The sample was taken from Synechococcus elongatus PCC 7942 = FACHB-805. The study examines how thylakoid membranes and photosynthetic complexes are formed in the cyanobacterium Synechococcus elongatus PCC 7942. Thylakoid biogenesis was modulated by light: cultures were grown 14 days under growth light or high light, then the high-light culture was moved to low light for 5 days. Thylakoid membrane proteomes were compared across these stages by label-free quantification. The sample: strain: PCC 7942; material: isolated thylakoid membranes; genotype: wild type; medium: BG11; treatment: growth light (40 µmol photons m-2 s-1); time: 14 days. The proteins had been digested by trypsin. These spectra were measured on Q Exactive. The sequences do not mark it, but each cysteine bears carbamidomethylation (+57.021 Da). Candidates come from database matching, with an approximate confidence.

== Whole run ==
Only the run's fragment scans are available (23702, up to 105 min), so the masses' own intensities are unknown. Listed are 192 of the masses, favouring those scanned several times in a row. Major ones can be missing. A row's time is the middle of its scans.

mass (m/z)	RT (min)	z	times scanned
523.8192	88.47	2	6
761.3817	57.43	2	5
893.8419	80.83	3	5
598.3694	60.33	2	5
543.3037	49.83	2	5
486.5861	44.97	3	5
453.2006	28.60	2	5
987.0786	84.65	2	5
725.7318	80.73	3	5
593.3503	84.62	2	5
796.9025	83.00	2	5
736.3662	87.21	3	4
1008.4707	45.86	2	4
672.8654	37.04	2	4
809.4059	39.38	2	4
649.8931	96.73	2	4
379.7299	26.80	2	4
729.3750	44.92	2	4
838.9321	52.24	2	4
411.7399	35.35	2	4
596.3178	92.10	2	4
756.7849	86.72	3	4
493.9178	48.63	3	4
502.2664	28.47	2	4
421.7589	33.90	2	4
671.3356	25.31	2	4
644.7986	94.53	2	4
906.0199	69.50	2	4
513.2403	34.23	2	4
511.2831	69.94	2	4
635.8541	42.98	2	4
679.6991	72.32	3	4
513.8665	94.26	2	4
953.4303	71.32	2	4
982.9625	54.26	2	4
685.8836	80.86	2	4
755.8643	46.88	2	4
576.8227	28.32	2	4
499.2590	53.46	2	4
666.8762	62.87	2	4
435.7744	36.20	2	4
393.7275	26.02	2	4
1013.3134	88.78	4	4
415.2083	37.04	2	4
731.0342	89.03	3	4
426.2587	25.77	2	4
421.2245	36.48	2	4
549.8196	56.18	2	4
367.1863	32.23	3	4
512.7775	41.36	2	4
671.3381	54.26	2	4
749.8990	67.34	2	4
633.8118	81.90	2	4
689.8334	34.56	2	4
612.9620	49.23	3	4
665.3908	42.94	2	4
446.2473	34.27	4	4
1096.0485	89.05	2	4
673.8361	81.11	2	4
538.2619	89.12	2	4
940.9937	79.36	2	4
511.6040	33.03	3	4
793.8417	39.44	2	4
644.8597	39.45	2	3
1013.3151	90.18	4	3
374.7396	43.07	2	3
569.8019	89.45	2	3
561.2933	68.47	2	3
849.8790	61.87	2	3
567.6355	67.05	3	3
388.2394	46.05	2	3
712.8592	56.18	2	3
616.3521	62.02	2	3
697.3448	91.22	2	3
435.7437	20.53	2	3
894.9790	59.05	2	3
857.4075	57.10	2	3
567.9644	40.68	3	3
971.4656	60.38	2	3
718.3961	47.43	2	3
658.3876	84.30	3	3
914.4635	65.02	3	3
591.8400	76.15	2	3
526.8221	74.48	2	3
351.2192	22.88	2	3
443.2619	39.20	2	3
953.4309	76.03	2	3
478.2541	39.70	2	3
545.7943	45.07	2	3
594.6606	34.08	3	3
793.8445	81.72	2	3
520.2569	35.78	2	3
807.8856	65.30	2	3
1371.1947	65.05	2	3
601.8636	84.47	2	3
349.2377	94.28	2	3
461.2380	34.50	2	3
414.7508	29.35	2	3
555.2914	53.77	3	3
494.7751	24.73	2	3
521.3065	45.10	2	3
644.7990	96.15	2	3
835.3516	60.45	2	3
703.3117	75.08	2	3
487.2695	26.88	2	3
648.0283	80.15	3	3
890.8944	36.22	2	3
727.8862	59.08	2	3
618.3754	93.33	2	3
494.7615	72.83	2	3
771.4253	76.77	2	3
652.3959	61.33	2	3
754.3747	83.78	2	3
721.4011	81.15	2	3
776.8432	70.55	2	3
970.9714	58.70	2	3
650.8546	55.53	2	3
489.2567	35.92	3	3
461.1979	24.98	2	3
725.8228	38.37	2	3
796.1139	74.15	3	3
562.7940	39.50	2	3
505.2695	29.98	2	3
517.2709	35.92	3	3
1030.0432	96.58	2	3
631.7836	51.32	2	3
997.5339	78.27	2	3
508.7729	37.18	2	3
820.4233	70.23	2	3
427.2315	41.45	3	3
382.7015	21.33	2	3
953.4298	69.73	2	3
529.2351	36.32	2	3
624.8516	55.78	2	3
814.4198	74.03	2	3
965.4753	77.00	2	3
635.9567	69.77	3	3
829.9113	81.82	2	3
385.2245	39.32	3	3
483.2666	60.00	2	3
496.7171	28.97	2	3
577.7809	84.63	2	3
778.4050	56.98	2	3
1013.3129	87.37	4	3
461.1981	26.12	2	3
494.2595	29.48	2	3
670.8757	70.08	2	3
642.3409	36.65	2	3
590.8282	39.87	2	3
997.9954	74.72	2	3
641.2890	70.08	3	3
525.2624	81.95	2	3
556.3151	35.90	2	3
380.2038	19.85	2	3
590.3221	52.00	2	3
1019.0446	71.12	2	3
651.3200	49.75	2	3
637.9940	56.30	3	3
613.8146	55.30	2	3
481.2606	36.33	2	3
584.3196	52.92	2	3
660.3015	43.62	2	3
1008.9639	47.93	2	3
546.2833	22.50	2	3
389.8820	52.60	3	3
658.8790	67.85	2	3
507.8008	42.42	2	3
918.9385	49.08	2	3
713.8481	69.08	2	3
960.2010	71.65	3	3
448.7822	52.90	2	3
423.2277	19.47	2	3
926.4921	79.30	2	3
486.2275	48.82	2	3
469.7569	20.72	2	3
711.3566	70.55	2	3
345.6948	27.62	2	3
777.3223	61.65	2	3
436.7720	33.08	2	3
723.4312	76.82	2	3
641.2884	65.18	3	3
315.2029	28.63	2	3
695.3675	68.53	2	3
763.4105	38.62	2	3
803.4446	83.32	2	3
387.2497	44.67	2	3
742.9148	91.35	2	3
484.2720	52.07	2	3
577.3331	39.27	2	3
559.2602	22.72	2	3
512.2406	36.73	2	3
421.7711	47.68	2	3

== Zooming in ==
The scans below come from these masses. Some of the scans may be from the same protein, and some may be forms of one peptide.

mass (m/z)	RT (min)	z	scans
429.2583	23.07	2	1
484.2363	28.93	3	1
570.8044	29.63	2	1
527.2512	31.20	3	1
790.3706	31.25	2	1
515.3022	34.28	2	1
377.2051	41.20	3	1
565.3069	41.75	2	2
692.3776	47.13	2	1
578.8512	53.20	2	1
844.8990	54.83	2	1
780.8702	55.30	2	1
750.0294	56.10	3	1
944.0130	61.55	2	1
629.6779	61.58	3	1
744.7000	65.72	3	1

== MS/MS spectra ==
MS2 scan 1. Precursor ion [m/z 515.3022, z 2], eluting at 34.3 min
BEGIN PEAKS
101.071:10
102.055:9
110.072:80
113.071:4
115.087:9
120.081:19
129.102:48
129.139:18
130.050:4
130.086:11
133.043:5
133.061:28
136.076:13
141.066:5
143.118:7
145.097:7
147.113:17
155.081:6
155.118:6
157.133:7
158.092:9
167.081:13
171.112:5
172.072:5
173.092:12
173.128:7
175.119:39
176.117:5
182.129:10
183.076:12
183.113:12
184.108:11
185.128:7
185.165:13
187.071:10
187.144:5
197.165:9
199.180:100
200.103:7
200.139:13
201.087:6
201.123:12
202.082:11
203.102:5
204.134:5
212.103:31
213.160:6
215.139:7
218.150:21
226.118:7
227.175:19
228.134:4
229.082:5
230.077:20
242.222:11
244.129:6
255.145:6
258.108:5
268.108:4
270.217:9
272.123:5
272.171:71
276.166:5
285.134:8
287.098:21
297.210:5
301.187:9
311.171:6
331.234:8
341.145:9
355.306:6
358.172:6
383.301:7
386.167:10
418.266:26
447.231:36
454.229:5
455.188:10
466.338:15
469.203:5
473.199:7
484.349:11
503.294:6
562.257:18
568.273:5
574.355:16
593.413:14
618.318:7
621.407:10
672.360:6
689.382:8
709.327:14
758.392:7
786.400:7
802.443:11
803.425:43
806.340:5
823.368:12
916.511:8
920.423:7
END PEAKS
Best match: IINDGVSIAK
Assignment confidence: 99%
Other contenders: none close
Assignments: y1-H2O (129.102), y1-NH3 (130.086), y1 (147.113), a2 (199.180), y2-H2O (200.139), y2-NH3 (201.123), y2 (218.150), int GVS-H2O (226.118), b2 (227.175), int GVS (244.129), int DGV (272.123), int NDG (287.098), y3 (331.234), int NDGV (386.167), y4 (418.266), y6 (574.355), y7-NH3 (672.360), y7 (689.382), y8-NH3 (786.400), y8 (803.425), y9 (916.511)

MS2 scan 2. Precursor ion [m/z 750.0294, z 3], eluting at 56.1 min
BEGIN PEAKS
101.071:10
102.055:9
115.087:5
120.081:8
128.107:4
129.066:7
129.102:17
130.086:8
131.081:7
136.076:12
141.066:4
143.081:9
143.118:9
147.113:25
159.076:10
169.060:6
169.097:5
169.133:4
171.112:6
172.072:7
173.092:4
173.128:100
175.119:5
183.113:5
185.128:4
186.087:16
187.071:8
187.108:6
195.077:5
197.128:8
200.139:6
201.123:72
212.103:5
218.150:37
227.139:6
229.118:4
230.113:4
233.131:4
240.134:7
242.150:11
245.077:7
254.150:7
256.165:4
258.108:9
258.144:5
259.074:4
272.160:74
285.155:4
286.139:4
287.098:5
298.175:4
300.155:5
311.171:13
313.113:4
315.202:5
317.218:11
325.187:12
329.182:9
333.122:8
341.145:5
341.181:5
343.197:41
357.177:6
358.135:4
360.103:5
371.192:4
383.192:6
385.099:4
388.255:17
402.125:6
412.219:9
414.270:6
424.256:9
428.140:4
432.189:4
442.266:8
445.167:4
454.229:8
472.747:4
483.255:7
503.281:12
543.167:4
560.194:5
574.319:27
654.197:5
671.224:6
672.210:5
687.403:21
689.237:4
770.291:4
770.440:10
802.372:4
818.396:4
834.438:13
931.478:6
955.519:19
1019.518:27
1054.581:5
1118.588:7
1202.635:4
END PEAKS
Best match: SIAAVSAGNDDEVGQM(ox)IADAVAK
Assignment confidence: 99%
Other contenders: none close
Assignments: Q immonium (101.071), E immonium (102.055), int AA-CO (115.087), int AG (129.066), y1-H2O (129.102), y1-NH3 (130.086), int SA-CO (131.081), int SA-H2O (141.066), int AA (143.081), int AV-CO (143.118), y1 (147.113), int SA (159.076), int VS-H2O (169.097), int AV (171.112), int GN (172.072), a2 (173.128), b2-H2O (183.113), int IA (185.128), int GQ (186.087), int AD (187.071), int VS (187.108), y2-H2O (200.139), b2 (201.123), y2 (218.150), int EV (229.118), int AVS-H2O (240.134), int AAV (242.150), int DE (245.077), b3-H2O (254.150), int IAA (256.165), int ADA (258.108), int AVS (258.144), b3 (272.160), int VGQ (285.155), int EVG (286.139), int GND (287.098), int IAD (300.155), a4 (315.202), y3 (317.218), b4-H2O (325.187), int AAVS (329.182), int GQM(ox) (333.122), b4 (343.197), int ADAV (357.177), int AGND (358.135), int DDE (360.103), int IADA (371.192), y4 (388.255), int GNDD (402.125), a5 (414.270), b5-H2O (424.256), int VGQM(ox) (432.189), b5 (442.266), y9-H2O^2 (472.747), y5 (503.281), y6 (574.319), y7 (687.403), y8-CH4SO (770.440), y8 (834.438), y10-CH4SO (955.519), y10 (1019.518), y11-CH4SO (1054.581), y11 (1118.588)

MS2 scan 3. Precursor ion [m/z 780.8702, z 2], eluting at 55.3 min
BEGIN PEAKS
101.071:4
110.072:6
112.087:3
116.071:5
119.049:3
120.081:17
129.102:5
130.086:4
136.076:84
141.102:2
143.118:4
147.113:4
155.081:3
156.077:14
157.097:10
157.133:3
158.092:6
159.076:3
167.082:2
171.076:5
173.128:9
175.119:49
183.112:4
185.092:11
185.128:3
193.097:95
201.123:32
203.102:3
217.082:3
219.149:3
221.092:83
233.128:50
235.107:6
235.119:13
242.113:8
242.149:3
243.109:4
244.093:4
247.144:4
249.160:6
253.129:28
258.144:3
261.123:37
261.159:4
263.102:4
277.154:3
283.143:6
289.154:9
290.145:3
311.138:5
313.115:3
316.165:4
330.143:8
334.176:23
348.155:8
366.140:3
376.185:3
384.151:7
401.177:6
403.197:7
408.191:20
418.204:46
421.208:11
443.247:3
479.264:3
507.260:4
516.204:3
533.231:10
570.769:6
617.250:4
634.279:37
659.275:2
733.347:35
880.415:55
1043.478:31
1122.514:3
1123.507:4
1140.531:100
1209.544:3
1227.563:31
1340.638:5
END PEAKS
Best match: GYLSPYFVTDQDR
Assignment confidence: 99%
Other contenders: none close
Assignments: Q immonium (101.071), R-NH3 immonium (112.087), F immonium (120.081), Y immonium (136.076), int SP-CO (157.097), y1-NH3 (158.092), int SP-H2O (167.082), int LS-CO (173.128), y1 (175.119), int LS-H2O (183.112), int SP (185.092), a2 (193.097), int LS (201.123), int TD (217.082), int FV-CO (219.149), b2 (221.092), int PY-CO (233.128), int DQ (244.093), int FV (247.144), int YL-CO (249.160), int PY (261.123), int YL (277.154), int YF-CO (283.143), y2 (290.145), int YF (311.138), b3-H2O (316.165), int SPY-H2O (330.143), b3 (334.176), int SPY (348.155), y3-NH3 (401.177), b4-H2O (403.197), int PYF (408.191), y3 (418.204), b4 (421.208), int PYFV (507.260), y4-NH3 (516.204), y4 (533.231), y9^2 (570.769), y5-NH3 (617.250), y5 (634.279), y6 (733.347), y7 (880.415), y8 (1043.478), y9-H2O (1122.514), y9-NH3 (1123.507), y9 (1140.531), y10-H2O (1209.544), y10 (1227.563), y11 (1340.638)

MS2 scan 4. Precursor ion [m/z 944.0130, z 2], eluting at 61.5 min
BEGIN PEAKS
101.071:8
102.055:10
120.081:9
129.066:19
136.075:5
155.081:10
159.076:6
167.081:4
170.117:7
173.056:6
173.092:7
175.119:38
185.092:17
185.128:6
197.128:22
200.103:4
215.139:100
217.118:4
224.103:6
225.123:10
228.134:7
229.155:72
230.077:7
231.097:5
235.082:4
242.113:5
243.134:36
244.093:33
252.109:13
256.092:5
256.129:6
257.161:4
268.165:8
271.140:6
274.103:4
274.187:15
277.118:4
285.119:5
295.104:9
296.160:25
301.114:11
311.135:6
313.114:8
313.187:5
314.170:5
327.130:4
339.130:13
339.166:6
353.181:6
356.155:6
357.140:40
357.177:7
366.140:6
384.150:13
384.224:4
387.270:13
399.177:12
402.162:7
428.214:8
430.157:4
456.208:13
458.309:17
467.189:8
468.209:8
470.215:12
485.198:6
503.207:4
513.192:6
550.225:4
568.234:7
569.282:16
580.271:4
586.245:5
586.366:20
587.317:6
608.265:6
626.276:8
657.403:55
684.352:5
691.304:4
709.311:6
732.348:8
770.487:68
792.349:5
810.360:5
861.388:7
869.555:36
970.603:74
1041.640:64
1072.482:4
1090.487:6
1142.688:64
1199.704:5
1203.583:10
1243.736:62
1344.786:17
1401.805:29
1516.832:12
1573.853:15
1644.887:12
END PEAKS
Best match: EIAGDGTTTATVLAQAIVR
Assignment confidence: 99%
Other contenders: none close
Assignments: Q immonium (101.071), a1 (102.055), int AG (129.066), int TA-H2O (155.081), int GT (159.076), int GD (173.056), int TA (173.092), y1 (175.119), int IA (185.128), int AQ (200.103), a2 (215.139), b2-H2O (225.123), int GDG (230.077), b2 (243.134), int AGD (244.093), int DGT-H2O (256.092), y2-NH3 (257.161), int AQA (271.140), int DGT (274.103), y2 (274.187), b3-H2O (296.160), int AGDG (301.114), int LAQ (313.187), b3 (314.170), b4-H2O (353.181), int IAGD (357.177), int LAQA (384.224), y3 (387.270), y4 (458.309), b5-H2O (468.209), y5 (586.366), b7-H2O (626.276), y6 (657.403), y7 (770.487), y8 (869.555), y9 (970.603), y10 (1041.640), y11 (1142.688), y12 (1243.736), y13 (1344.786), y14 (1401.805), y15 (1516.832), y16 (1573.853), y17 (1644.887)

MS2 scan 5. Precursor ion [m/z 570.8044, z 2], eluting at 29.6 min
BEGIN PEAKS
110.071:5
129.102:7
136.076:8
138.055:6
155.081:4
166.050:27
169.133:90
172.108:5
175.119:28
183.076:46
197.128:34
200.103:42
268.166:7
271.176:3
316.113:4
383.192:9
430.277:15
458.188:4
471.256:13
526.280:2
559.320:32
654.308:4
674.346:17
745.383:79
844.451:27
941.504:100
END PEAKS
Best match: AQPVADEAAIR
Assignment confidence: 99%
Other contenders: none close
Assignments: int PV-CO (169.133), a2 (172.108), y1 (175.119), b2-NH3 (183.076), int PV (197.128), b2 (200.103), int PVA (268.166), y2-NH3 (271.176), int ADE (316.113), int PVAD (383.192), y4 (430.277), y9^2 (471.256), y10-H2O^2 (526.280), y5 (559.320), y6 (674.346), y7 (745.383), y8 (844.451), y9 (941.504)

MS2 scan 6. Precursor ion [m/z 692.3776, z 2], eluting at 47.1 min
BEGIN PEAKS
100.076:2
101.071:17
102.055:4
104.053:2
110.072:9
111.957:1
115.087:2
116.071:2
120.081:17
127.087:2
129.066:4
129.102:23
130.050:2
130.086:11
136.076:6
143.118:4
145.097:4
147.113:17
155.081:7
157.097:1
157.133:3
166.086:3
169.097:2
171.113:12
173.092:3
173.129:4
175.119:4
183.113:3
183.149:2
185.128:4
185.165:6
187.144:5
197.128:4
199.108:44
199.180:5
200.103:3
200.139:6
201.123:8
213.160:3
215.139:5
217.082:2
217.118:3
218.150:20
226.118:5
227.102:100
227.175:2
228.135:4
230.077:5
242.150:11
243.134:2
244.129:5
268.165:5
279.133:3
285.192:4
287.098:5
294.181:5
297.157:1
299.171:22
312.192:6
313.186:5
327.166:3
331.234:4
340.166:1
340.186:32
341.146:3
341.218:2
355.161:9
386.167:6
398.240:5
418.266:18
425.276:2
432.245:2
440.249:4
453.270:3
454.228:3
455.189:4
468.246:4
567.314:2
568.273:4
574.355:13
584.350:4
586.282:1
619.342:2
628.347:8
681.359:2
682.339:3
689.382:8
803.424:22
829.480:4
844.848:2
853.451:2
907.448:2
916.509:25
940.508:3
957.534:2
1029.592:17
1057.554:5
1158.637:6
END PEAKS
Relative to scan 1, this peptide measures about 354.15 Da heavier. The peaks in common include scan 1's y1, y2, y3, y4, y6, y7, y8 and y9.
Best match: GAPEIINDGVSIAK
Assignment confidence: 99%
Other contenders: none close
Assignments: a2 (101.071), E immonium (102.055), b2 (129.066), y1-H2O (129.102), y1-NH3 (130.086), y1 (147.113), y2-H2O (200.139), y2-NH3 (201.123), y2 (218.150), b3 (226.118), int GVS (244.129), int NDG (287.098), a4 (327.166), y3 (331.234), int PEI (340.186), int IIN (341.218), b4 (355.161), int NDGV (386.167), y4 (418.266), a5 (440.249), int PEII (453.270), b5 (468.246), int PEIIN (567.314), y6 (574.355), y12-H2O^2 (619.342), y12^2 (628.347), int PEIIND (682.339), y7 (689.382), y8 (803.424), y9 (916.509), y10 (1029.592), y11 (1158.637)

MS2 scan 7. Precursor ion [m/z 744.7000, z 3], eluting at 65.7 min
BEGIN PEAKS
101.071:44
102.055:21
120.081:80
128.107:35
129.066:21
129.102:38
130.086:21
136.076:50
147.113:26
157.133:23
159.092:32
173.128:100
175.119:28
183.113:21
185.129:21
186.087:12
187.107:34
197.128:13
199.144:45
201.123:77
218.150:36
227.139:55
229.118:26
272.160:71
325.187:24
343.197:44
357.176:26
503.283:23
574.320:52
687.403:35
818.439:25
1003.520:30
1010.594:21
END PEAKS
Relative to scan 2, the neutral mass is about 15.99 Da lighter. Recurring here: scan 2's b2, b3, b4, y1, y2, y5, y6 and y7. Moved by the same mass: that scan's y8 to 818.439, y10 to 1003.520.
Best match: SIAAVSAGNDDEVGQMIADAVAK
Assignment confidence: 90%
Other contenders: none close
Assignments: Q immonium (101.071), E immonium (102.055), int AG (129.066), y1-H2O (129.102), y1-NH3 (130.086), y1 (147.113), int IA-CO (157.133), a2 (173.128), b2-H2O (183.113), int IA (185.129), int GQ (186.087), int VS (187.107), b2 (201.123), y2 (218.150), int EV (229.118), b3 (272.160), b4-H2O (325.187), b4 (343.197), int ADAV (357.176), y5 (503.283), y6 (574.320), y7 (687.403), y8 (818.439), y10 (1003.520)

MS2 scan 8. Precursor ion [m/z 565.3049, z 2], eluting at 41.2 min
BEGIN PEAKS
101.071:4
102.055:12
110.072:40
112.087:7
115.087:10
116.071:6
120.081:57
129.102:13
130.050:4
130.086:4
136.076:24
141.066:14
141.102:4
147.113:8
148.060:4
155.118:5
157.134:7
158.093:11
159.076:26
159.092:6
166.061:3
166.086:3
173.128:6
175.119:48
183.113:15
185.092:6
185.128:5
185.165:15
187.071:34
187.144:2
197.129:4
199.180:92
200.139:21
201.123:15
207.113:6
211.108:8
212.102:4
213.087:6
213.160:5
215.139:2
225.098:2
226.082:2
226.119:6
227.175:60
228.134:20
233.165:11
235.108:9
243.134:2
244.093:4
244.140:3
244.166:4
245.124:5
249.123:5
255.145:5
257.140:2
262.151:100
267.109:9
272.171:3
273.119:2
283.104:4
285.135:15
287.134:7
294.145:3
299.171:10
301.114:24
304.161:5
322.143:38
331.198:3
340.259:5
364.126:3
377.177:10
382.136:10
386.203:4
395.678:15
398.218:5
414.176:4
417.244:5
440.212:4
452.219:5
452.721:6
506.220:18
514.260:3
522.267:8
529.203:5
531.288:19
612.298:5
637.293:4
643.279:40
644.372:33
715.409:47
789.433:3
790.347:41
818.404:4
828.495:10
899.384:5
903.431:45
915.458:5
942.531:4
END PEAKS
Best match: LILFHEDSR
Assignment confidence: 99%
Other contenders: none close
Assignments: E immonium (102.055), H immonium (110.072), R-NH3 immonium (112.087), F immonium (120.081), y1-NH3 (158.093), y1 (175.119), a2 (199.180), b2 (227.175), y2-H2O (244.140), y2-NH3 (245.124), int FH-CO (257.140), y2 (262.151), int HE (267.109), int FH (285.135), y5^2 (322.143), b3 (340.259), int HED-H2O (364.126), y3 (377.177), int HED (382.136), y6^2 (395.678), int LFH (398.218), int FHE (414.176), y7^2 (452.219), y4 (506.220), int FHED (529.203), y5 (643.279), y6 (790.347), y7 (903.431)

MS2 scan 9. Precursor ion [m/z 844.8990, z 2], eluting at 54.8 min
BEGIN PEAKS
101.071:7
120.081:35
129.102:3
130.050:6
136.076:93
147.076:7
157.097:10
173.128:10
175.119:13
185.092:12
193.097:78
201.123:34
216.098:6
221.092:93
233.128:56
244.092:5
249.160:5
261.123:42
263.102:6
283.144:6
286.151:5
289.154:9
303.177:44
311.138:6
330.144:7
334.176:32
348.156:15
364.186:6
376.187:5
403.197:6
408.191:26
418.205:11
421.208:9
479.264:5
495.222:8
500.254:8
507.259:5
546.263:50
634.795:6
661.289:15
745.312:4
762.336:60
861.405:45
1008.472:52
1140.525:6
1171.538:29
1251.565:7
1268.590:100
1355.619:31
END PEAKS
Compared with scan 3, the neutral mass is about 128.06 Da heavier. Shared peaks include scan 3's b2, b3 and b4. Shifted by that mass: scan 3's y1 to 303.177 (y2 here), y2 to 418.205 (y3 here), y3 to 546.263 (y4 here), y4 to 661.289 (y5 here), y5 to 762.336 (y6 here).
Best match: GYLSPYFVTDQDRQ
Assignment confidence: 99%
Other contenders: none close
Assignments: Q immonium (101.071), F immonium (120.081), y1-NH3 (130.050), Y immonium (136.076), y1 (147.076), int SP-CO (157.097), int LS-CO (173.128), int SP (185.092), a2 (193.097), int LS (201.123), int DQ-CO (216.098), b2 (221.092), int PY-CO (233.128), int DQ (244.092), int PY (261.123), int YF-CO (283.144), y2-NH3 (286.151), y2 (303.177), int YF (311.138), int SPY-H2O (330.144), b3 (334.176), int SPY (348.156), int YLS (364.186), b4-H2O (403.197), int PYF (408.191), y3 (418.205), b4 (421.208), int SPYF (495.222), b5-H2O (500.254), int PYFV (507.259), y4 (546.263), y10^2 (634.795), y5 (661.289), y6-NH3 (745.312), y6 (762.336), y7 (861.405), y8 (1008.472), y9 (1171.538), y10-NH3 (1251.565), y10 (1268.590), y11 (1355.619)

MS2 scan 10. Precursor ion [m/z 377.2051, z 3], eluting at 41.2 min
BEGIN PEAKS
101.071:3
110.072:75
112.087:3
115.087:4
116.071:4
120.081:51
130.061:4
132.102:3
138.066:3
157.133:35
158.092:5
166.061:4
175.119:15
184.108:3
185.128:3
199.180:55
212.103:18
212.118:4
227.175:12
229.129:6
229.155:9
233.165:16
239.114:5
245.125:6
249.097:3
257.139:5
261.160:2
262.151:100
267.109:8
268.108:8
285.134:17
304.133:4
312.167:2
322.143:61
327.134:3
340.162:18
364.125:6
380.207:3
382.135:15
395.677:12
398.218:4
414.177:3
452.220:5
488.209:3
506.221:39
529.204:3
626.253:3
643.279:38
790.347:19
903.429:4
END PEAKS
The same neutral mass as scan 8, in a different charge state and at about the same time. Recurring here: that scan's y2, y4, y5, y5^2, y6, y6^2, y7 and y7^2.
Best match: LILFHEDSR
Assignment confidence: 99%
Other contenders: none close
Assignments: H immonium (110.072), R-NH3 immonium (112.087), F immonium (120.081), y1-NH3 (158.092), y1 (175.119), a2 (199.180), b2 (227.175), int LF-CO (233.165), int HE-CO (239.114), y2-NH3 (245.125), int HE-H2O (249.097), int FH-CO (257.139), int LF (261.160), y2 (262.151), int HE (267.109), int FH (285.134), y5^2 (322.143), int HED-H2O (364.125), int HED (382.135), y6^2 (395.677), int LFH (398.218), int FHE (414.177), y7^2 (452.220), y4-H2O (488.209), y4 (506.221), int FHED (529.204), y5-NH3 (626.253), y5 (643.279), y6 (790.347), y7 (903.429)

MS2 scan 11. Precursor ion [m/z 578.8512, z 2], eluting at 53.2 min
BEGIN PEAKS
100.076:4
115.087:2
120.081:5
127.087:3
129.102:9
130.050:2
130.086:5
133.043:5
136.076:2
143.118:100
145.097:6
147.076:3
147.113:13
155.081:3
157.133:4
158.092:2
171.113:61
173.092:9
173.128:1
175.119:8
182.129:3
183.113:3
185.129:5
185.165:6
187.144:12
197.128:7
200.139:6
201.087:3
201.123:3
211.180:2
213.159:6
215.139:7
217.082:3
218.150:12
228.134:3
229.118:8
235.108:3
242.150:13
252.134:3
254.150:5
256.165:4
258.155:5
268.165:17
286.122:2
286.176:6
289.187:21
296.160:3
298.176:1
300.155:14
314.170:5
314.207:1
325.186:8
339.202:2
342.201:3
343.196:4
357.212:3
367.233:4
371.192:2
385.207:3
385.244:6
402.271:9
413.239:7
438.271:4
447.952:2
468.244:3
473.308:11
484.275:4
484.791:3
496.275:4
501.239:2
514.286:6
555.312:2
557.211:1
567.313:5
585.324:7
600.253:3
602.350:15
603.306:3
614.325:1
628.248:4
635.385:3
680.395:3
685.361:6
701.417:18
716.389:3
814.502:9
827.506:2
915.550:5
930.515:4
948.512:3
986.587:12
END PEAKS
Best match: AVATLVEAIAAK
Assignment confidence: 99%
Other contenders: none close
Assignments: y1-H2O (129.102), y1-NH3 (130.086), a2 (143.118), int AT-CO (145.097), y1 (147.113), int AT-H2O (155.081), int AI-CO (157.133), b2 (171.113), int AT (173.092), int AI (185.129), int LV-CO (185.165), int TL-CO (187.144), int TL-H2O (197.128), y2-H2O (200.139), int EA (201.087), y2-NH3 (201.123), int LV (213.159), int TL (215.139), y2 (218.150), int VE (229.118), b3 (242.150), int AIA (256.165), int ATL-H2O (268.165), int ATL (286.176), y3 (289.187), int EAI-H2O (296.160), int VEA (300.155), int EAI (314.170), int TLV (314.207), b4-H2O (325.186), int LVE (342.201), b4 (343.196), int EAIA (385.207), y4-NH3 (385.244), y4 (402.271), int LVEA (413.239), b5-H2O (438.271), y5 (473.308), y10-H2O^2 (484.791), y6-NH3 (585.324), y6 (602.350), y7 (701.417), y8 (814.502), y9 (915.550), y10 (986.587)

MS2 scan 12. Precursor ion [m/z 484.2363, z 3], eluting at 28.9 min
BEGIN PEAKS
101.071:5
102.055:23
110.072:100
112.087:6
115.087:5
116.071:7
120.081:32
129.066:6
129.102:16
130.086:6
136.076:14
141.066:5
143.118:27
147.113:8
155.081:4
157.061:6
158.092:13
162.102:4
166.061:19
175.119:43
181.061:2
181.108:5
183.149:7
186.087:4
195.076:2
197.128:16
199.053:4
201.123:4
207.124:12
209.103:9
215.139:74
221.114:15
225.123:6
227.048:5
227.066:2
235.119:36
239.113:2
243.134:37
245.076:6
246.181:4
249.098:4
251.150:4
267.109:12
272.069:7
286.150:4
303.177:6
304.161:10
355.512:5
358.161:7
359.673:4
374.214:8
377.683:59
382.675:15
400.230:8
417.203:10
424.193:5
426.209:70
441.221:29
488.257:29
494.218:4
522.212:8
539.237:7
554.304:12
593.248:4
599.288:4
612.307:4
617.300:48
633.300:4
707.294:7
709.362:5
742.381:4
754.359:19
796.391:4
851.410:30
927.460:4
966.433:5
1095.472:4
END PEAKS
Best match: IELEDPHENAGAR
Assignment confidence: 99%
Other contenders: none close
Assignments: int AG-CO (101.071), E immonium (102.055), H immonium (110.072), R-NH3 immonium (112.087), int AG (129.066), y1-NH3 (158.092), y1 (175.119), int NA (186.087), int PH-CO (207.124), a2 (215.139), b2-H2O (225.123), int ED-H2O (227.066), int PH (235.119), int HE-CO (239.113), b2 (243.134), int ED (245.076), int HE-H2O (249.098), int HE (267.109), y3-NH3 (286.150), y3 (303.177), int LED (358.161), y4 (374.214), y7^2 (377.683), y8-H2O^2 (417.203), y8^2 (426.209), y5 (488.257), y6-H2O (599.288), y6 (617.300), y7 (754.359), y8 (851.410), y9 (966.433), y10 (1095.472)

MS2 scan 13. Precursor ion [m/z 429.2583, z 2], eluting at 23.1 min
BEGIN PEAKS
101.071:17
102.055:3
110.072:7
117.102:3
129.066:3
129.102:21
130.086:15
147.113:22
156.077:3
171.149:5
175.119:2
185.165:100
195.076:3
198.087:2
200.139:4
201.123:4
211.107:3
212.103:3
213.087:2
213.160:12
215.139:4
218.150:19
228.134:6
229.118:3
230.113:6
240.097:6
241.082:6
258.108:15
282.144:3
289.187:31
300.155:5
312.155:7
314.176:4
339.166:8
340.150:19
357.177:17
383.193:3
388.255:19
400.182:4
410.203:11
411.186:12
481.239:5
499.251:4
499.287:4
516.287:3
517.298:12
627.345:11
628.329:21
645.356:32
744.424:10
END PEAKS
Best match: LVQEVAAK
Assignment confidence: 99%
Other contenders: none close
Assignments: Q immonium (101.071), E immonium (102.055), y1-H2O (129.102), y1-NH3 (130.086), y1 (147.113), a2 (185.165), y2-H2O (200.139), y2-NH3 (201.123), int EV-H2O (211.107), b2 (213.160), y2 (218.150), int VQ (228.134), int EV (229.118), int QE-CO (230.113), int QE-H2O (240.097), int QE (258.108), int EVA-H2O (282.144), y3 (289.187), int EVA (300.155), y6-H2O^2 (314.176), int VQE-H2O (339.166), int VQE (357.177), y4 (388.255), y5-H2O (499.287), y5 (517.298), y6-H2O (627.345), y6-NH3 (628.329), y6 (645.356), y7 (744.424)

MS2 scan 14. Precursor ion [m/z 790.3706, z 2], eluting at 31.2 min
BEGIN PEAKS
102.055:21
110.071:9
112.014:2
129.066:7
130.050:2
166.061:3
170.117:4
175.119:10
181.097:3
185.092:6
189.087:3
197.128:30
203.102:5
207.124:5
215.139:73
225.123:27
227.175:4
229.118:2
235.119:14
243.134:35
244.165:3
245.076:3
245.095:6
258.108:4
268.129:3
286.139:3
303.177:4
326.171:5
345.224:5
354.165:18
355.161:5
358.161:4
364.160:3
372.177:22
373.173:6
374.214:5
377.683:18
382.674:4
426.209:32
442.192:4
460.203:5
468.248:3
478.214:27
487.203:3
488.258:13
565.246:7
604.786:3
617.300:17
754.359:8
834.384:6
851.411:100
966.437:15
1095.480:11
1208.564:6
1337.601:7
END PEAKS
Relative to scan 12, the neutral mass is about 129.04 Da heavier. The peaks in common include scan 12's y5, y6, y7, y7^2, y8, y8^2, y9 and y10. Shifted by that mass: scan 12's b2 to 372.177 (b3 here).
Best match: EIELEDPHENAGAR
Assignment confidence: 99%
Other contenders: none close
Assignments: a1 (102.055), H immonium (110.071), int AG (129.066), y1 (175.119), int PH-CO (207.124), a2 (215.139), b2-H2O (225.123), int PH (235.119), b2 (243.134), int ED (245.076), y3 (303.177), b3-H2O (354.165), int LED (358.161), int PHE (364.160), b3 (372.177), y4 (374.214), y7^2 (377.683), y8^2 (426.209), int ELED (487.203), y5 (488.258), y11^2 (604.786), y6 (617.300), y7 (754.359), y8-NH3 (834.384), y8 (851.411), y9 (966.437), y10 (1095.480), y11 (1208.564), y12 (1337.601)

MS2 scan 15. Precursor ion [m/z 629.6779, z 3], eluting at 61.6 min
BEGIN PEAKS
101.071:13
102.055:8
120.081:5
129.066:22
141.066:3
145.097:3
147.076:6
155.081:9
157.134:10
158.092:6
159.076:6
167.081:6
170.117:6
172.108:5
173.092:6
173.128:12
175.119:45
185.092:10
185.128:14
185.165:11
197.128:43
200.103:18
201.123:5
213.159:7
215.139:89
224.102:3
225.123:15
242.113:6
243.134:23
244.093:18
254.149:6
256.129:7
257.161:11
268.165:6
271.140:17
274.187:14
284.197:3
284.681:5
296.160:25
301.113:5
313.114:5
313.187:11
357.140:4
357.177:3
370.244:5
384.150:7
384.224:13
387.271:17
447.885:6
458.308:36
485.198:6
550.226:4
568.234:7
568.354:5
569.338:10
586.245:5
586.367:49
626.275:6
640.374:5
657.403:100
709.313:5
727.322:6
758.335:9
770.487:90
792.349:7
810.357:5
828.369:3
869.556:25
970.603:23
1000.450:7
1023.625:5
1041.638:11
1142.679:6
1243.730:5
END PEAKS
The same neutral mass as scan 4, at another charge and at about the same time. Shared peaks include scan 4's y5, y6, y7, y8, y9, y10, y11 and y12.
Best match: EIAGDGTTTATVLAQAIVR
Assignment confidence: 99%
Other contenders: none close
Assignments: Q immonium (101.071), a1 (102.055), int AG (129.066), int GT-H2O (141.066), int TA-CO (145.097), int TA-H2O (155.081), int IA-CO (157.134), y1-NH3 (158.092), int GT (159.076), int AQ-CO (172.108), int TA (173.092), int TV-CO (173.128), y1 (175.119), int IA (185.128), int VL-CO (185.165), int AQ (200.103), int TV (201.123), int VL (213.159), a2 (215.139), b2-H2O (225.123), b2 (243.134), int AGD (244.093), y2-NH3 (257.161), int AQA (271.140), y2 (274.187), int VLA (284.197), b3-H2O (296.160), int AGDG (301.113), int LAQ (313.187), int IAGD (357.177), y3-NH3 (370.244), int LAQA (384.224), y3 (387.271), y4 (458.308), y5-NH3 (569.338), y5 (586.367), b7-H2O (626.275), y6-NH3 (640.374), y6 (657.403), b8-H2O (727.322), y7 (770.487), b9-H2O (828.369), y8 (869.556), y9 (970.603), b11-H2O (1000.450), y10-H2O (1023.625), y10 (1041.638), y11 (1142.679), y12 (1243.730)

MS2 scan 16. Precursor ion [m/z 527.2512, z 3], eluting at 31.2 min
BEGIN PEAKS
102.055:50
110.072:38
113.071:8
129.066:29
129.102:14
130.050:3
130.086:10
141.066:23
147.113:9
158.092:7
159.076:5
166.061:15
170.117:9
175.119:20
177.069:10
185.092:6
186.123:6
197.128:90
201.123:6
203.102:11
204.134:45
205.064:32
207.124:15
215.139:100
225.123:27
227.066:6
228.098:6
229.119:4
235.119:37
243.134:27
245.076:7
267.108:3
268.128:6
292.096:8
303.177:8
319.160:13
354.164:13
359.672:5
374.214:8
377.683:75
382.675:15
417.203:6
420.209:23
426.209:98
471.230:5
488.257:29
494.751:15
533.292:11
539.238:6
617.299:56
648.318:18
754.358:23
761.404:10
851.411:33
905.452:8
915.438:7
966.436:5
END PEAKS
The same neutral mass as scan 14, at another charge and at about the same time. Shared peaks include that scan's y4, y5, y6, y7, y7^2, y8, y8^2 and y9.
Best match: EIELEDPHENAGAR
Assignment confidence: 99%
Other contenders: none close
Assignments: a1 (102.055), H immonium (110.072), int AG (129.066), y1-NH3 (158.092), y1 (175.119), int PH-CO (207.124), a2 (215.139), b2-H2O (225.123), int ED-H2O (227.066), int PH (235.119), b2 (243.134), int ED (245.076), int HE (267.108), y3 (303.177), b3-H2O (354.164), y4 (374.214), y7^2 (377.683), y8-H2O^2 (417.203), y8^2 (426.209), y5-NH3 (471.230), y5 (488.257), y10-H2O^2 (539.238), y6 (617.299), y7 (754.358), y8 (851.411), y9 (966.436)

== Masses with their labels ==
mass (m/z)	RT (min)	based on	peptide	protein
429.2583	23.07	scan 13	LVQEVAAK	groEL2
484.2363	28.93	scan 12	IELEDPHENAGAR	groEL2
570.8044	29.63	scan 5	AQPVADEAAIR	groEL2
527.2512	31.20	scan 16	EIELEDPHENAGAR	groEL2
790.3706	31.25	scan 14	EIELEDPHENAGAR	groEL2
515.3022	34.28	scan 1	IINDGVSIAK	groEL2
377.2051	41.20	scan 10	LILFHEDSR	groEL2
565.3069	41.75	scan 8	LILFHEDSR	groEL2
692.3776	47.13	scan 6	GAPEIINDGVSIAK	groEL2
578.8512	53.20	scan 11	AVATLVEAIAAK	groEL2
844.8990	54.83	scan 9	GYLSPYFVTDQDRQ	groEL2
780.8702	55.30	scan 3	GYLSPYFVTDQDR	groEL2
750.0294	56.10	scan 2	SIAAVSAGNDDEVGQM(ox)IADAVAK	groEL2
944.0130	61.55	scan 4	EIAGDGTTTATVLAQAIVR	groEL2
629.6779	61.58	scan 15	EIAGDGTTTATVLAQAIVR	groEL2
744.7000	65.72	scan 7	SIAAVSAGNDDEVGQMIADAVAK	groEL2

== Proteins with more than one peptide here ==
- Scans 1, 2, 3, 4, 5, 6, 7, 8, 9, 10, 11, 12, 13, 14, 15 and 16: 12 peptides of Chaperonin GroEL 2 (groEL2, Q5N3T6). These scans cover residues 4-12, 44-79, 82-100, 122-167 and 197-210 of its 555 residues.